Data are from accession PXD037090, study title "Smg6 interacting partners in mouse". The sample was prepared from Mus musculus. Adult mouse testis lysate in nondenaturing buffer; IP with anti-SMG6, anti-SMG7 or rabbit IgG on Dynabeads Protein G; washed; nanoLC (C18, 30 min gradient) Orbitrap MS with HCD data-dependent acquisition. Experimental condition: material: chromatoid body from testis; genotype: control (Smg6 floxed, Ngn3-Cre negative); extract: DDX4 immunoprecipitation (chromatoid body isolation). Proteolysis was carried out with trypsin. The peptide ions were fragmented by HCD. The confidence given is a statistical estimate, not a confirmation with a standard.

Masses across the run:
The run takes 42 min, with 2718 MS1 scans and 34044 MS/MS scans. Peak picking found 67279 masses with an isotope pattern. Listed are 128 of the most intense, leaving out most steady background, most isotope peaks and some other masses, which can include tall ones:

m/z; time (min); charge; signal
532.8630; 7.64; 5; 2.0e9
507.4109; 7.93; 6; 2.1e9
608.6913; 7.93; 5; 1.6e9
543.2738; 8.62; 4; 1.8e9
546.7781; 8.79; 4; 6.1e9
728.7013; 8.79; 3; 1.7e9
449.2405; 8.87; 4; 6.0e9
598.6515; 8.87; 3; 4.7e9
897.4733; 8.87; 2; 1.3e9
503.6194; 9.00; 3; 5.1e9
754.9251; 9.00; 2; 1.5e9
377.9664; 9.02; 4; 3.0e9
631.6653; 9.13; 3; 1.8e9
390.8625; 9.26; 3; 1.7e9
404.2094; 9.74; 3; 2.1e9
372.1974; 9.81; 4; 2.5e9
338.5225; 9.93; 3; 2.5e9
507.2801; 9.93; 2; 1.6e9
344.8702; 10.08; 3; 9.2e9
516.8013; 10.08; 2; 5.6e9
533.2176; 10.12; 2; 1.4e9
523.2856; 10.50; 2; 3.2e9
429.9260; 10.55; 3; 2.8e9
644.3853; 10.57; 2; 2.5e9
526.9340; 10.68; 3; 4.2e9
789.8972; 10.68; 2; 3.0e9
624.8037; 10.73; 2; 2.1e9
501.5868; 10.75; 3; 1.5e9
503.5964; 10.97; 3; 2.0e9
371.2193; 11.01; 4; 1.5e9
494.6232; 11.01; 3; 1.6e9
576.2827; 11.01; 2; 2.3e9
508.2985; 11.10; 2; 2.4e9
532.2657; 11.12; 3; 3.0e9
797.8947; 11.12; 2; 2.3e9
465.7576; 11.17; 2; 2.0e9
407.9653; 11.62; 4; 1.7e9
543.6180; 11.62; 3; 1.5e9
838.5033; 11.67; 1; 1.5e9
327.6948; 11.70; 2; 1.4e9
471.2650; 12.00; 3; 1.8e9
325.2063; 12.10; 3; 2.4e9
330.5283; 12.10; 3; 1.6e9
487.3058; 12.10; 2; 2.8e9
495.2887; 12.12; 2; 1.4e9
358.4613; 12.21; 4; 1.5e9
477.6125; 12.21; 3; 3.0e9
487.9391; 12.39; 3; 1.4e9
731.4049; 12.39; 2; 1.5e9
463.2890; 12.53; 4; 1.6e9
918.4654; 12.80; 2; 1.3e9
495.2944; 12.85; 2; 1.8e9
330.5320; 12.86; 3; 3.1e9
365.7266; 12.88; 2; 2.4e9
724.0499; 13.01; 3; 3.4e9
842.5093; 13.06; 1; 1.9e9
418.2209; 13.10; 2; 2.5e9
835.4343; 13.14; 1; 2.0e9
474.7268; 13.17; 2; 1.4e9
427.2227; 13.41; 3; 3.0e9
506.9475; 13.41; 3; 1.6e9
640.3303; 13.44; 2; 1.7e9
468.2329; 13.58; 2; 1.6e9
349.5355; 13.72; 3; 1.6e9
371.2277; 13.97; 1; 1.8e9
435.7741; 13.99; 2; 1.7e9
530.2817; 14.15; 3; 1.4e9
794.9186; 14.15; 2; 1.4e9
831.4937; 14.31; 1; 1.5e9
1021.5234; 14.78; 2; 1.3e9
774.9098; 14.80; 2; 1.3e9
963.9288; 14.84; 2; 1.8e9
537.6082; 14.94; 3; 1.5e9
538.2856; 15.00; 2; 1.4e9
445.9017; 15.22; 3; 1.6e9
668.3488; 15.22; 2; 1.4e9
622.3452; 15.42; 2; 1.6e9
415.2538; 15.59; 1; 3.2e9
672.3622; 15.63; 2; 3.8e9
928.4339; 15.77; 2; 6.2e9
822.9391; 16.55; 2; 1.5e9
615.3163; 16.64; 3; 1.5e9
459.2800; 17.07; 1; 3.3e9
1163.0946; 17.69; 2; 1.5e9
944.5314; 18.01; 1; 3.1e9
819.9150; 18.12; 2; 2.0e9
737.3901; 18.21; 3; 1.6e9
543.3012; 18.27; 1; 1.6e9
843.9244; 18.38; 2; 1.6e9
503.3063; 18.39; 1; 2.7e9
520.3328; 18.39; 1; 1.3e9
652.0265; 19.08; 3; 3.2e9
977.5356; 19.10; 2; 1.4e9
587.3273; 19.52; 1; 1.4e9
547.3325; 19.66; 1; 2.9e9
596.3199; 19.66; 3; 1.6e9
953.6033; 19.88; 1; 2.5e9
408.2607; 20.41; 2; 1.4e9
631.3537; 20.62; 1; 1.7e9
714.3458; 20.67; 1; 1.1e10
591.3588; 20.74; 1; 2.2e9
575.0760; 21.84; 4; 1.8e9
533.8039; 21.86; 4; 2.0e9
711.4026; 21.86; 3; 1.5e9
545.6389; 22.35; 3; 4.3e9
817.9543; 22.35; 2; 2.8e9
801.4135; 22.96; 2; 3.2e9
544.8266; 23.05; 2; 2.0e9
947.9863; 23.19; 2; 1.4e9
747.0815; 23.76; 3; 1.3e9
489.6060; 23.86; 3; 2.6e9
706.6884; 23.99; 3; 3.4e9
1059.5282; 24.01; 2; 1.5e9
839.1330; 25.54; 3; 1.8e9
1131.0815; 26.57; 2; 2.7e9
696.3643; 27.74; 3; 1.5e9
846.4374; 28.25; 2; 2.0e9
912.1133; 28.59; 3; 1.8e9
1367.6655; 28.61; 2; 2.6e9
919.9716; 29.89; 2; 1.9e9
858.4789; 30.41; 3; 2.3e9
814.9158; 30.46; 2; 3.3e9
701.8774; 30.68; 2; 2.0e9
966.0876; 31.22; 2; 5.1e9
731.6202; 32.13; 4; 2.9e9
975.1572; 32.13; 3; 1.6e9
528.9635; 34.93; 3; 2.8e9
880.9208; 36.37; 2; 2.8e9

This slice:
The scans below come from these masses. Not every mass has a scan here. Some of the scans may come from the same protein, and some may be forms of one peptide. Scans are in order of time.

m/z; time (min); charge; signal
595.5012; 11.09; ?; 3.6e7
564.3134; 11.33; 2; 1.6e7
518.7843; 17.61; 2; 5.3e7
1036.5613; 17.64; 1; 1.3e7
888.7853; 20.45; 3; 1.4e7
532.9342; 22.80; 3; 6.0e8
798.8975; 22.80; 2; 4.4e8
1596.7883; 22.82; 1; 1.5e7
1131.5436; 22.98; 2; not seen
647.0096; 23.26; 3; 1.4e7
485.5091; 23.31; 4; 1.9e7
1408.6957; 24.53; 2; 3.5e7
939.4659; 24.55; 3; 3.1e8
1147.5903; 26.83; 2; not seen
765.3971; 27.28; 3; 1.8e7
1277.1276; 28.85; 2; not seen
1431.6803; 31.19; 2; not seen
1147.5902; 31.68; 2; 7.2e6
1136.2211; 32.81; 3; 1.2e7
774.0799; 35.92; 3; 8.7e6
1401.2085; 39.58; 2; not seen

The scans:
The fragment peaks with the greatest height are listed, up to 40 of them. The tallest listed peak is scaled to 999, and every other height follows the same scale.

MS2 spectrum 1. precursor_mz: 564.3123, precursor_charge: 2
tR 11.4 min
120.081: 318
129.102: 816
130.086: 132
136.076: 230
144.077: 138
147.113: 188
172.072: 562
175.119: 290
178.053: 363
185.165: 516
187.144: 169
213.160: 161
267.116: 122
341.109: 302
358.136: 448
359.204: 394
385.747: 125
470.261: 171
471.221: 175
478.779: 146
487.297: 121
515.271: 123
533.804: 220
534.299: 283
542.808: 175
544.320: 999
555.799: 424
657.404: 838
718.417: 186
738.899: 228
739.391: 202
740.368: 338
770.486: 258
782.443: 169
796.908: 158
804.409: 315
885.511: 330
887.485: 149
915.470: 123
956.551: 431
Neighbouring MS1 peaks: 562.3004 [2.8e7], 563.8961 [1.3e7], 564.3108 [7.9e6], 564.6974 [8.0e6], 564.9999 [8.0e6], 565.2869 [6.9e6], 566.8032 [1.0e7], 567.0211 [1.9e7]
Annotated peaks: 175.119 y1 +R | 359.204 y3 +PS | 487.297 y4 +K | 544.320 y5 +G | 657.404 y6 +I | 770.486 y7 +I | 385.747 y7^2+ | 885.511 y8 +D | 956.551 y9 +A | 478.779 y9^2+ | 172.072 b1 +(+43.01)-Q | 358.136 b3 +AD | 471.221 b4 +I | 341.109 b3-NH3 | 144.077 a1 | 555.799 precursor-NH3^2+
Peptide call: (+43.01)-QADIIGKPSR
Estimated probability: 0.90
Source protein: Glycerol-3-phosphate phosphatase (Pgp, Q8CHP8)

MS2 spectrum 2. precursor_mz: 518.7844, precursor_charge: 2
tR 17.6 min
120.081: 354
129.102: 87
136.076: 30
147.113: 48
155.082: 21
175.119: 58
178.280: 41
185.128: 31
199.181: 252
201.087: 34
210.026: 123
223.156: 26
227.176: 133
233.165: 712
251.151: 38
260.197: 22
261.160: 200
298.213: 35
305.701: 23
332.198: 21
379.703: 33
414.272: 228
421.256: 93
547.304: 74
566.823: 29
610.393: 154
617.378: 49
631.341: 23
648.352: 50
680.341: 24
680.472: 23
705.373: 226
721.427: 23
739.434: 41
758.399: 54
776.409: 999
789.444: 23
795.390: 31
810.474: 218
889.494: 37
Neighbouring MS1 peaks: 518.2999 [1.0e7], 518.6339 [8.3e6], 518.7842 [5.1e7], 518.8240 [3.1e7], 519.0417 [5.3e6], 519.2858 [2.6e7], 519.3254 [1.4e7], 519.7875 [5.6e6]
Annotated peaks: 175.119 y1 +R | 547.304 y5 | 648.352 y6 +T | 705.373 y7 +G | 776.409 y8 +A | 889.494 y9 +I | 261.160 b2 +FI | 332.198 b3 +A | 758.399 y8-H2O | 379.703 y8-H2O^2+ | 233.165 a2 | 185.128 int IA | 120.081 Imm-F
Peptide call: FIAGTGCLVR
Estimated probability: 0.99
Source protein: Glycerol-3-phosphate phosphatase (Pgp, Q8CHP8)

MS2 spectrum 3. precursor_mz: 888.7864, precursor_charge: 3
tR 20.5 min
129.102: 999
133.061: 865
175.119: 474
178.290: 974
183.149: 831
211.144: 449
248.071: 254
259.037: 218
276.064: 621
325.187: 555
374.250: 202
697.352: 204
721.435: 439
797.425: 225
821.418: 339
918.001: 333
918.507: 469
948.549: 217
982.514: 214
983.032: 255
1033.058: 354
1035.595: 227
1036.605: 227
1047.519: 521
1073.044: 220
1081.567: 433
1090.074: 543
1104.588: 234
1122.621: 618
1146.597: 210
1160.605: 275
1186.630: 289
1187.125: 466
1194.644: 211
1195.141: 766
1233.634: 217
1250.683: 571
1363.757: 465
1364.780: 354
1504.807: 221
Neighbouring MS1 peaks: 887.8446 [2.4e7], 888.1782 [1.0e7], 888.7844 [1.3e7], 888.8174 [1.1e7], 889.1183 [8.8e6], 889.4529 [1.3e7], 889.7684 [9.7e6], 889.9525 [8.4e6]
Annotated peaks: 175.119 y1 +R | 374.250 y3 +AK | 721.435 y6 +FTV | 948.549 y8 +NI | 1035.595 y9 +S | 1122.621 y10 +S | 1250.683 y11 +Q | 1363.757 y12 +L | 918.001 y17^2+ | 982.514 y18^2+ +E | 1033.058 y19^2+ +T | 1090.074 y20^2+ +N | 1146.597 y21^2+ +L | 1195.141 y22^2+ +P | 276.064 b2 +DC(+57.02) | 1081.567 y20-NH3^2+ | 1186.630 y22-NH3^2+ | 248.071 a2 | 183.149 int PL-CO | 211.144 int PL | 325.187 int PLN | 918.507 y17^2+ isotope | 1036.605 y9 isotope | 1187.125 y22-NH3^2+ isotope
Peptide call: DC(+57.02)PLNTEAASNKLQSSNIFTVAKR
Estimated probability: 0.99
Source protein: AP-1 complex subunit beta-1 (Ap1b1, O35643)

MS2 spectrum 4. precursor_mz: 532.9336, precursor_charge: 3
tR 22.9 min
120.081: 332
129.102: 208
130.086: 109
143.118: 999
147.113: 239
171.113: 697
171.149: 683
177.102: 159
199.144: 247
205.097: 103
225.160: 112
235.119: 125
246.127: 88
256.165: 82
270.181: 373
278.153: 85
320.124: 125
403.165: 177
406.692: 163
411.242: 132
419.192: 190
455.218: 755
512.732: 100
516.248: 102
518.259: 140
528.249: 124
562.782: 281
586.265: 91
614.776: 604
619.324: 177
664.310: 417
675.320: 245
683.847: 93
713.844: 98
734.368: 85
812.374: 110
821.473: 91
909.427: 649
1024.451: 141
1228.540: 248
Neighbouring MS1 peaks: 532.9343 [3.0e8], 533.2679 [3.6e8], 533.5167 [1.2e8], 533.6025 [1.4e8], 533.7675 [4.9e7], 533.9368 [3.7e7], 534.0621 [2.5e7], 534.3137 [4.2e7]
Annotated peaks: 147.113 y1 +K | 278.153 y2 +M | 528.249 y4 +SY | 675.320 y5 +F | 812.374 y6 +H | 406.692 y6^2+ | 909.427 y7 +P | 455.218 y7^2+ | 1024.451 y8 +D | 512.732 y8^2+ | 586.265 y9^2+ +F | 1228.540 y10 +G | 614.776 y10^2+ | 664.310 y11^2+ +V | 713.844 y12^2+ +V | 171.113 b2 +AV | 270.181 b3 +V | 129.102 y1-H2O | 130.086 y1-NH3 | 143.118 a2 | 171.149 int VV-CO | 177.102 int GF-CO | 199.144 int VV | 205.097 int GF | 235.119 int PH | 256.165 int VVG | 320.124 int GFD | 419.192 int VGFD | 120.081 Imm-F
Peptide call: AVVVGFDPHFSYMK
Estimated probability: 0.99
Source protein: Glycerol-3-phosphate phosphatase (Pgp, Q8CHP8)

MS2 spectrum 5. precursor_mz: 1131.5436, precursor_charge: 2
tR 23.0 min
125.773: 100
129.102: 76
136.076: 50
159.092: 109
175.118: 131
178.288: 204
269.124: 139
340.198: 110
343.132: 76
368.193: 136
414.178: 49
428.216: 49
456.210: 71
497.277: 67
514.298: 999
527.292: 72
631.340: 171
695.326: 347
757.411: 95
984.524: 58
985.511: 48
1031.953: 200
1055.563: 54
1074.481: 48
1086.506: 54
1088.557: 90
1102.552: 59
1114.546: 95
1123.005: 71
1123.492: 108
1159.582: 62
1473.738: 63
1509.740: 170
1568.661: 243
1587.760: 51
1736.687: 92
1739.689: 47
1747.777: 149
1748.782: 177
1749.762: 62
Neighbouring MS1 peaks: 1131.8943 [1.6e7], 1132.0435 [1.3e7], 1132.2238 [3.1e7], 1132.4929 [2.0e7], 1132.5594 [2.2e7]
Annotated peaks: 514.298 y5 | 984.524 y9 | 1055.563 y10 +A | 1587.760 y14 | 1747.777 b15 | 129.102 y1-H2O | 497.277 y5-NH3 | 343.132 b3-H2O | 414.178 b4-H2O | 269.124 int PGN | 368.193 int PGNV | 159.092 Imm-W | 1748.782 b15 isotope
Peptide call: WSSALEDC(+57.02)EKALELDPGNVK via the M+1 peak
Estimated probability: 0.60
Source protein: Sperm-associated antigen 1 (Spag1, Q80ZX8), if the peptide is right

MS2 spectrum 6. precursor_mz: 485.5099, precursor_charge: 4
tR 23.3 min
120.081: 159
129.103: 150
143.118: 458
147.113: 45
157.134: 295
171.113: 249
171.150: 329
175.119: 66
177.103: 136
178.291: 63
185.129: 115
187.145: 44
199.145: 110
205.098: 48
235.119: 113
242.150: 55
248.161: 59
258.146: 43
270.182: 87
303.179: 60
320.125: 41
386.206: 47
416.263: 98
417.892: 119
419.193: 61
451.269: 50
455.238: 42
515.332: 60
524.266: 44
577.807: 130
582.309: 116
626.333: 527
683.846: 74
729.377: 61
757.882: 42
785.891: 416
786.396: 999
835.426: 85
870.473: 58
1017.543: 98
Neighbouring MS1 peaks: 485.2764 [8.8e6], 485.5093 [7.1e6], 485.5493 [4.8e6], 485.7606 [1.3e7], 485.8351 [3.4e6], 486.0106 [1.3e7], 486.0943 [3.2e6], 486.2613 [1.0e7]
Relative to scan 4, the neutral mass is about 342.23 Da heavier. Shared peaks include scan 4's b2, b3 and y1. Shifted by that mass, divided by the ion's charge: that scan's y4 to 870.473 (y7 here), y5 to 1017.543 (y8 here), y6^2+ to 577.807 (y9^2+ here), y7^2+ to 626.333 (y10^2+ here), y8^2+ to 683.846 (y11^2+ here).
Annotated peaks: 147.113 y1 +K | 248.161 y2 +T | 870.473 y7 | 1017.543 y8 +F | 577.807 y9^2+ +H | 626.333 y10^2+ +P | 417.892 y10^3+ | 683.846 y11^2+ +D | 785.891 y13^2+ +GF | 524.266 y13^3+ | 835.426 y14^2+ +V | 171.113 b2 +AV | 270.182 b3 +V | 129.103 y1-H2O | 143.118 a2 | 171.150 int VV-CO | 177.103 int GF-CO | 199.145 int VV | 205.098 int GF | 235.119 int PH | 320.125 int GFD | 419.193 int VGFD | 120.081 Imm-F
Peptide call: AVVVGFDPHFSYMKLTK
Estimated probability: 0.99
Source protein: Glycerol-3-phosphate phosphatase (Pgp, Q8CHP8)

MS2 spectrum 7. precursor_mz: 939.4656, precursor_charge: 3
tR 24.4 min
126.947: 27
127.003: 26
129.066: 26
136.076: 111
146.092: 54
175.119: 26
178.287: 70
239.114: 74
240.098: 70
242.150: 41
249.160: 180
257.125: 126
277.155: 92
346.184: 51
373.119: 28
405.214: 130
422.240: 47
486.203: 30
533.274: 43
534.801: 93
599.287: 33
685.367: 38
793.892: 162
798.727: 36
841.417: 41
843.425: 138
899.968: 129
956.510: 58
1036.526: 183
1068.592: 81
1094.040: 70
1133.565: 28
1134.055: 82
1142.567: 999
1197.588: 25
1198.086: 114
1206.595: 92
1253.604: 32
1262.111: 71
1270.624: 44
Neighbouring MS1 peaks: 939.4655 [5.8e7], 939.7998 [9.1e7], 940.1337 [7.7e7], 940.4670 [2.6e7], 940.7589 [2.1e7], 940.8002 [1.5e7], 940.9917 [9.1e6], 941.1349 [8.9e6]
Annotated peaks: 175.119 y1 +R | 346.184 y3 +NG | 685.367 y6 +PLE | 1068.592 y9 +NRL | 534.801 y9^2+ | 793.892 y14^2+ | 843.425 y15^2+ +V | 899.968 y16^2+ +L | 956.510 y17^2+ +L | 1036.526 y18^2+ +C(+57.02) | 1094.040 y19^2+ +D | 1142.567 y20^2+ +P | 1206.595 y21^2+ +Q | 1270.624 y22^2+ +Q | 277.155 b2 +YL | 405.214 b3 +Q | 533.274 b4 +Q | 1133.565 y20-H2O^2+ | 1134.055 y20-NH3^2+ | 1197.588 y21-H2O^2+ | 1198.086 y21-NH3^2+ | 1262.111 y22-NH3^2+ | 249.160 a2 | 242.150 int LQ | 257.125 int QQ | 373.119 int PDC(+57.02) | 486.203 int PDC(+57.02)L | 599.287 int PDC(+57.02)LL | 136.076 Imm-Y
Peptide call: YLQQPDC(+57.02)LLVGTNMDNRLPLENGR
Estimated probability: 0.99
Source protein: Glycerol-3-phosphate phosphatase (Pgp, Q8CHP8)

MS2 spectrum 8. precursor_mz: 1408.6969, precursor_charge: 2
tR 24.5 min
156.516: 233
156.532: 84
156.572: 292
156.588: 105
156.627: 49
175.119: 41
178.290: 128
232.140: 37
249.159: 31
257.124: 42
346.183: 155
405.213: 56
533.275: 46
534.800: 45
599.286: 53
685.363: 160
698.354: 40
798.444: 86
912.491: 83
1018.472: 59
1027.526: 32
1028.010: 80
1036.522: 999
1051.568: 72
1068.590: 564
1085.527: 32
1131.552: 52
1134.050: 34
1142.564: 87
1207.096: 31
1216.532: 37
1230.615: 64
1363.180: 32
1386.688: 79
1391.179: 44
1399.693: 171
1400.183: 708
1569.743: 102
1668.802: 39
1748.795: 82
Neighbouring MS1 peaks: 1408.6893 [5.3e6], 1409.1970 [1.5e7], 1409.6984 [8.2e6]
The same neutral mass as scan 7, at another charge and at about the same time. Recurring here: that scan's b3, b4, y1, y3, y6, y9, y18^2+ and y20^2+.
Annotated peaks: 175.119 y1 +R | 232.140 y2 +G | 346.183 y3 +N | 685.363 y6 +PLE | 798.444 y7 +L | 1068.590 y9 +NR | 1036.522 y18^2+ | 1142.564 y20^2+ +PD | 405.213 b3 +YLQ | 533.275 b4 +Q | 1018.472 b8 | 1131.552 b9 +L | 1230.615 b10 +V | 1748.795 b15 | 1051.568 y9-NH3 | 1569.743 y14-NH3 | 1668.802 y15-NH3 | 1027.526 y18-H2O^2+ | 1028.010 y18-NH3^2+ | 1085.527 y19-NH3^2+ | 1134.050 y20-NH3^2+ | 249.159 a2 | 1399.693 precursor-H2O^2+ | 1400.183 precursor-NH3^2+ | 257.124 int QQ | 599.286 int PDC(+57.02)LL | 698.354 int PDC(+57.02)LLV
Peptide call: YLQQPDC(+57.02)LLVGTNMDNRLPLENGR
Estimated probability: 0.99
Source protein: Glycerol-3-phosphate phosphatase (Pgp, Q8CHP8)

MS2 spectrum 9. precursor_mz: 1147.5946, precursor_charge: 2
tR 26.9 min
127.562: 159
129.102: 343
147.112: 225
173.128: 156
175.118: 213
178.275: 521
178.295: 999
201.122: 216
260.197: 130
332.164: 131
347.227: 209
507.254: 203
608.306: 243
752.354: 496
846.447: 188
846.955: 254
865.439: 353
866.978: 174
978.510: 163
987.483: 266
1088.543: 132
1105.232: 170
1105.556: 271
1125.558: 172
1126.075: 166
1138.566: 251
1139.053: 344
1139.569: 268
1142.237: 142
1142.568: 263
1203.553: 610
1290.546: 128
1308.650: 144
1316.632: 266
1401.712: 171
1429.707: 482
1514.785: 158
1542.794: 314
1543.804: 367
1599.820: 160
Annotated peaks: 147.112 y1 +K | 260.197 y2 +L | 347.227 y3 +S | 507.254 y4 +C(+57.02) | 608.306 y5 +T | 752.354 y7 +GS | 865.439 y8 +L | 978.510 y9 +L | 846.447 y15^2+ | 201.122 b2 +TV | 332.164 b3 +M | 987.483 b9 | 1088.543 b10 +T | 1203.553 b11 +D | 1316.632 b12 +I | 1429.707 b13 +L | 1542.794 b14 +L | 1599.820 b15 +G | 129.102 y1-H2O | 173.128 a2 | 1138.566 precursor-H2O^2+ | 1139.053 precursor-NH3^2+ | 846.955 y15^2+ isotope | 1543.804 b14 isotope
Peptide call: TVMVGDRLDTDILLGSTC(+57.02)SLK
Estimated probability: 0.99
Source protein: Glycerol-3-phosphate phosphatase (Pgp, Q8CHP8)

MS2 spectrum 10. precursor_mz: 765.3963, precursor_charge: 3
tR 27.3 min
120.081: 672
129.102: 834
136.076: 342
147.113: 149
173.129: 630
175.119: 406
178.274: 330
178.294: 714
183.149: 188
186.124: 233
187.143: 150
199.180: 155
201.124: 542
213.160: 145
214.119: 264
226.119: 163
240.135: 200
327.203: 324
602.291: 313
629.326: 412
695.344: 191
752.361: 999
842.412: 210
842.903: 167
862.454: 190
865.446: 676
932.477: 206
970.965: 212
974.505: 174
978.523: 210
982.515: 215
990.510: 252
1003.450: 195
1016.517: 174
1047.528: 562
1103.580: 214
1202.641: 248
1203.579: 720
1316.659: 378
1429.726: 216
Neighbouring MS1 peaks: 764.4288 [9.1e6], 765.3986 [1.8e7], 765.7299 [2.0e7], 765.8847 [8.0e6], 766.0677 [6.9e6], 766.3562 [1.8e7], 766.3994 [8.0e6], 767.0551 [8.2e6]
The same neutral mass as scan 9, in a different charge state and at about the same time. Recurring here: scan 9's b2, b11, b12, b13, y1, y7, y8 and y9.
Annotated peaks: 147.113 y1 +K | 695.344 y6 | 752.361 y7 +G | 865.446 y8 +L | 978.523 y9 +L | 932.477 y17^2+ | 1047.528 y19^2+ +MV | 201.124 b2 +TV | 1203.579 b11 | 602.291 b11^2+ | 1316.659 b12 +I | 1429.726 b13 +L | 129.102 y1-H2O | 173.129 a2
Peptide call: TVMVGDRLDTDILLGSTC(+57.02)SLK
Estimated probability: 0.90
Source protein: Glycerol-3-phosphate phosphatase (Pgp, Q8CHP8)

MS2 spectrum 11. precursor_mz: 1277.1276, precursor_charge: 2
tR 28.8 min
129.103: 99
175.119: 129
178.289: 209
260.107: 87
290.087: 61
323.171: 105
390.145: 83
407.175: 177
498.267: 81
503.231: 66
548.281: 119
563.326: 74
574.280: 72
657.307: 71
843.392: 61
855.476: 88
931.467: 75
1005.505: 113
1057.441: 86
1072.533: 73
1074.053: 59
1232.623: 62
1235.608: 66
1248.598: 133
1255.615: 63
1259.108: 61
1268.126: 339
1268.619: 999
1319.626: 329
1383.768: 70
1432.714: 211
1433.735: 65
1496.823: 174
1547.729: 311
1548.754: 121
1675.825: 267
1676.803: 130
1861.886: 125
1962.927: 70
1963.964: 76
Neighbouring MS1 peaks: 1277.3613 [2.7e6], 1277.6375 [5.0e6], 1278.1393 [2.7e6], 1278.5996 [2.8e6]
Annotated peaks: 175.119 y1 +R | 563.326 y4 +FQI | 1005.505 y8 | 1248.598 y10 +NE | 1319.626 y11 +A | 1432.714 y12 +I | 1547.729 y13 +D | 1675.825 y14 +K | 1861.886 y15 +W | 931.467 y15^2+ | 1074.053 y18^2+ +LAT | 260.107 b2 +QM | 407.175 b3 +F | 1548.754 b13 | 390.145 b3-NH3 | 503.231 b4-NH3 | 574.280 b5-NH3 | 1268.126 precursor-H2O^2+ | 1268.619 precursor-NH3^2+
Peptide call: QMFLATWKDIANENEAQFQIR
Estimated probability: 0.99
Source protein: AP-1 complex subunit beta-1 (Ap1b1, O35643)

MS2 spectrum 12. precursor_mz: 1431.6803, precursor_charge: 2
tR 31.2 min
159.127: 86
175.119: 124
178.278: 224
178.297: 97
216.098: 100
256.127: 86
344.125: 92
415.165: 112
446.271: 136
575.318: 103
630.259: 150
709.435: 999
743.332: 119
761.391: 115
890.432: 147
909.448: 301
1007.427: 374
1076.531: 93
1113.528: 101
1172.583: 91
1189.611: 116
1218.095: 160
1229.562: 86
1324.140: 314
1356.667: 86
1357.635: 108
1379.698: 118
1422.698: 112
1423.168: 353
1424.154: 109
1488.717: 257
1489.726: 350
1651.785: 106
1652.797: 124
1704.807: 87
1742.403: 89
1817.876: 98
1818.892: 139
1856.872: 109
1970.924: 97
Annotated peaks: 175.119 y1 +R | 709.435 y6 | 1113.528 y9 +C(+57.02)ED | 1356.667 y11 +KD | 1818.892 y15 | 1218.095 y21^2+ | 1324.140 y23^2+ +PD | 216.098 b2 +SQ | 630.259 b6 | 743.332 b7 +I | 1422.698 precursor-H2O^2+ | 1423.168 precursor-NH3^2+ | 344.125 int PDM | 415.165 int PDMA
Peptide call: SQPDMAIMAVN(+0.98)TFVKDC(+57.02)EDPNPLIR
Estimated probability: 0.40
Source protein: AP-1 complex subunit beta-1 (Ap1b1, O35643), if the peptide is right

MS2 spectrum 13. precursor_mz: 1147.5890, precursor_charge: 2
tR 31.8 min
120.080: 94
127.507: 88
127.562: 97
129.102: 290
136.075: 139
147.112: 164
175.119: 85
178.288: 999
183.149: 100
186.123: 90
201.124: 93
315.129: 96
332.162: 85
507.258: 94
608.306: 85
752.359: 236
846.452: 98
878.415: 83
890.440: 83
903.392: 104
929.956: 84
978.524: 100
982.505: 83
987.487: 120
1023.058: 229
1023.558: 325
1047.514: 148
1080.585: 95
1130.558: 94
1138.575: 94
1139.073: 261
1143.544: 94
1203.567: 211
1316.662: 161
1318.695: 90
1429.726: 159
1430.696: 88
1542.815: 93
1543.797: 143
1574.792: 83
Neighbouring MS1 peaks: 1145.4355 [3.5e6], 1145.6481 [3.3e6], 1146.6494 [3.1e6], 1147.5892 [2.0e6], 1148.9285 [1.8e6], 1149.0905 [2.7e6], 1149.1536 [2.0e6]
The same neutral mass as scan 10, in a different charge state, but 5 min later. Shared peaks include that scan's b2, b11, b12, b13, y1, y7 and y9.
Annotated peaks: 147.112 y1 +K | 507.258 y4 +C(+57.02)SL | 608.306 y5 +T | 752.359 y7 +GS | 978.524 y9 +LL | 846.452 y15^2+ | 201.124 b2 +TV | 332.162 b3 +M | 987.487 b9 | 1203.567 b11 +TD | 1316.662 b12 +I | 1429.726 b13 +L | 1542.815 b14 +L | 129.102 y1-H2O | 1138.575 precursor-H2O^2+ | 1139.073 precursor-NH3^2+
Peptide call: TVMVGDRLDTDILLGSTC(+57.02)SLK
Estimated probability: 0.99
Source protein: Glycerol-3-phosphate phosphatase (Pgp, Q8CHP8)

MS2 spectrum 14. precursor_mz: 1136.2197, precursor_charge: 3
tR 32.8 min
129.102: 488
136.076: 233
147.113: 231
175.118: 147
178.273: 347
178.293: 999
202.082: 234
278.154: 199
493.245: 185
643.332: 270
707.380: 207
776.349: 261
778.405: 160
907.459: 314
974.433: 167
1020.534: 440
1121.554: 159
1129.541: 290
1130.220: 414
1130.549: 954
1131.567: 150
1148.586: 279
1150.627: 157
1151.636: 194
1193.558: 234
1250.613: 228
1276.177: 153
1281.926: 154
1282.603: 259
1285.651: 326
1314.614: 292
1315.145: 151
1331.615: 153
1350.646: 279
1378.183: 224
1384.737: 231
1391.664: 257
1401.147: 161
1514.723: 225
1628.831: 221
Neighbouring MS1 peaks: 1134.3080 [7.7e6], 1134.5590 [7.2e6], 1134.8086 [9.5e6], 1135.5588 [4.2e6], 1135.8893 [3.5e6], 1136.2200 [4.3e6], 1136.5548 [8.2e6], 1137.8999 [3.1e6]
Annotated peaks: 147.113 y1 +K | 278.154 y2 +M | 493.245 y4 +NT | 707.380 y6 +TI | 778.405 y7 +A | 907.459 y8 +E | 1020.534 y9 +L | 1148.586 y10 +Q | 1285.651 y11 +H | 643.332 y11^2+ | 1384.737 y12 +V | 202.082 b2 +SN | 974.433 b8 | 1331.615 b11 +QTQ | 776.349 b13^2+ +YG | 1129.541 b19^2+ | 1193.558 b20^2+ +Q | 1314.614 b22^2+ +LE | 129.102 y1-H2O | 1131.567 y10-NH3 | 1391.664 b24-H2O^2+ | 1130.220 precursor-NH3^3+ | 136.076 Imm-Y | 1130.549 precursor-NH3^3+ isotope
Peptide call: SNVELC(+57.02)RDQTQYGLIDEVHQLEATINTMK via the M+1 peak
Estimated probability: 0.99
Source protein: Tektin-2 (Tekt2, Q922G7)

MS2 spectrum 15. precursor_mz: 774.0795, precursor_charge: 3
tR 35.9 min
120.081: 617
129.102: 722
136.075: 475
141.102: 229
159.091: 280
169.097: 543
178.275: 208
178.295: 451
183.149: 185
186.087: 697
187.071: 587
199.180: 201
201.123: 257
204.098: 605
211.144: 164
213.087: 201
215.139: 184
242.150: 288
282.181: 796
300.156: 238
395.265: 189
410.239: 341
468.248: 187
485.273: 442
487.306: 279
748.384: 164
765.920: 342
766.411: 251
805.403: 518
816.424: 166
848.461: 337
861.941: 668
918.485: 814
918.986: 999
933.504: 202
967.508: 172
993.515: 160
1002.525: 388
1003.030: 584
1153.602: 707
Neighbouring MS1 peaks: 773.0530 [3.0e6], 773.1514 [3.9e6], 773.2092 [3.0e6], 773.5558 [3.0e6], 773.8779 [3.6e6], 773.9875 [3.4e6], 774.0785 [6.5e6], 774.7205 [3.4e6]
Annotated peaks: 204.098 y2 +QG | 485.273 y5 +PAL | 129.102 b2^2+ +KK | 487.306 b4 +MV | 805.403 b14^2+ | 861.941 b15^2+ +L | 918.485 b16^2+ +L | 1002.525 b18^2+ +PA | 186.087 y2-H2O | 187.071 y2-NH3 | 300.156 y3-NH3 | 468.248 y5-NH3 | 993.515 b18-H2O^2+ | 141.102 int PA-CO | 169.097 int PA | 183.149 int LP-CO | 201.123 int SI | 211.144 int LP | 213.087 int PD | 242.150 int LQ | 282.181 int LPA | 395.265 int LLPA | 410.239 int PALQ | 120.081 Imm-F | 136.075 Imm-Y | 918.986 b16^2+ isotope | 1003.030 b18^2+ isotope
Peptide call: KKMVPDFYVDSIADLLPALQG
Estimated probability: 0.90
Source protein: Glycerol-3-phosphate phosphatase (Pgp, Q8CHP8)

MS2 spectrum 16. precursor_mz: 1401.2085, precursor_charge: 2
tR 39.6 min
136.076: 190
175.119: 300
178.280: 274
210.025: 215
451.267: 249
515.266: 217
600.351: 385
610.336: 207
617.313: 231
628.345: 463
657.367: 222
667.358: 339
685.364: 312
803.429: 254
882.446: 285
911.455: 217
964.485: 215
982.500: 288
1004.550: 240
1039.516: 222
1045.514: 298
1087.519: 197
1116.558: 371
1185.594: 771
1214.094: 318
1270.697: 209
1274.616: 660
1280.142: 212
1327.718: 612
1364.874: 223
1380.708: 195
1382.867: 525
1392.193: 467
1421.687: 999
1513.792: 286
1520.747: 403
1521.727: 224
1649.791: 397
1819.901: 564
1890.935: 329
Annotated peaks: 175.119 y1 +R | 451.267 y3 +YL | 882.446 y7 | 1045.514 y8 +Y | 1116.558 y9 +A | 1274.616 y11 +GT | 1421.687 y12 +F | 1520.747 y13 +V | 1649.791 y14 +E | 1819.901 y16 +GL | 1890.935 y17 +A | 1087.519 y20^2+ +GPE | 1185.594 y22^2+ +PV | 1214.094 y23^2+ +G | 628.345 b7 | 685.364 b8 +G | 911.455 b10 +PE | 982.500 b11 +A | 1039.516 b12 +G | 1380.708 b15 +LEV | 610.336 b7-H2O | 667.358 b8-H2O | 964.485 b11-H2O | 600.351 a7 | 657.367 a8 | 1392.193 precursor-H2O^2+ | 136.076 Imm-Y
Peptide call: LGFGGPVGPEAGLEVFGTAYC(+57.02)SALYLR
Estimated probability: 0.99
Source protein: Glycerol-3-phosphate phosphatase (Pgp, Q8CHP8)

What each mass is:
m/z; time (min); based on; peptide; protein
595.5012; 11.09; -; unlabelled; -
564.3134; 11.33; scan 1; (+43.01)-QADIIGKPSR; Pgp
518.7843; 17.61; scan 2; FIAGTGCLVR; Pgp
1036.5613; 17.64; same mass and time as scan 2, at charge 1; FIAGTGCLVR; Pgp
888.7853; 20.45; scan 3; DC(+57.02)PLNTEAASNKLQSSNIFTVAKR; Ap1b1
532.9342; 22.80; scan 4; AVVVGFDPHFSYMK; Pgp
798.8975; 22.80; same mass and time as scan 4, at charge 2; AVVVGFDPHFSYMK; Pgp
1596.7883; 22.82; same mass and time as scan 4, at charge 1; AVVVGFDPHFSYMK; Pgp
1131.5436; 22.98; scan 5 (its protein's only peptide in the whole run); WSSALEDC(+57.02)EKALELDPGNVK via the M+1 peak (uncertain); Spag1, if the peptide is right (rests on one peptide)
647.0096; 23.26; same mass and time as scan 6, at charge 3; AVVVGFDPHFSYMKLTK; Pgp
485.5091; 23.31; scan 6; AVVVGFDPHFSYMKLTK; Pgp
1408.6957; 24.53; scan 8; YLQQPDC(+57.02)LLVGTNMDNRLPLENGR; Pgp
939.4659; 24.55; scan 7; YLQQPDC(+57.02)LLVGTNMDNRLPLENGR; Pgp
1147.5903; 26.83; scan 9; TVMVGDRLDTDILLGSTC(+57.02)SLK; Pgp
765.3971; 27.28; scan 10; TVMVGDRLDTDILLGSTC(+57.02)SLK; Pgp
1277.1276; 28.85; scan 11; QMFLATWKDIANENEAQFQIR; Ap1b1
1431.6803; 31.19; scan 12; SQPDMAIMAVN(+0.98)TFVKDC(+57.02)EDPNPLIR (only a guess); Ap1b1, if the peptide is right
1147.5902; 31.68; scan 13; TVMVGDRLDTDILLGSTC(+57.02)SLK; Pgp
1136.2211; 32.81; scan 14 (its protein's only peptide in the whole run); SNVELC(+57.02)RDQTQYGLIDEVHQLEATINTMK via the M+1 peak; Tekt2 (rests on one peptide)
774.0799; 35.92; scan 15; KKMVPDFYVDSIADLLPALQG; Pgp
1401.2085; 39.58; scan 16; LGFGGPVGPEAGLEVFGTAYC(+57.02)SALYLR; Pgp

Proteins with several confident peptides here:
- Scans 1, 2, 4, 6, 7, 8, 9, 10, 13, 15 and 16: 8 peptides of Glycerol-3-phosphate phosphatase (Pgp, Q8CHP8). These scans cover residues 84-110, 167-183, 187-220, 229-238, 255-275 and 301-321 of its 321 residues.
- Scans 3 and 11: 2 peptides of AP-1 complex subunit beta-1 (Ap1b1, O35643). These scans cover residues 841-885 of its 943 residues. Scan 12 may belong here too.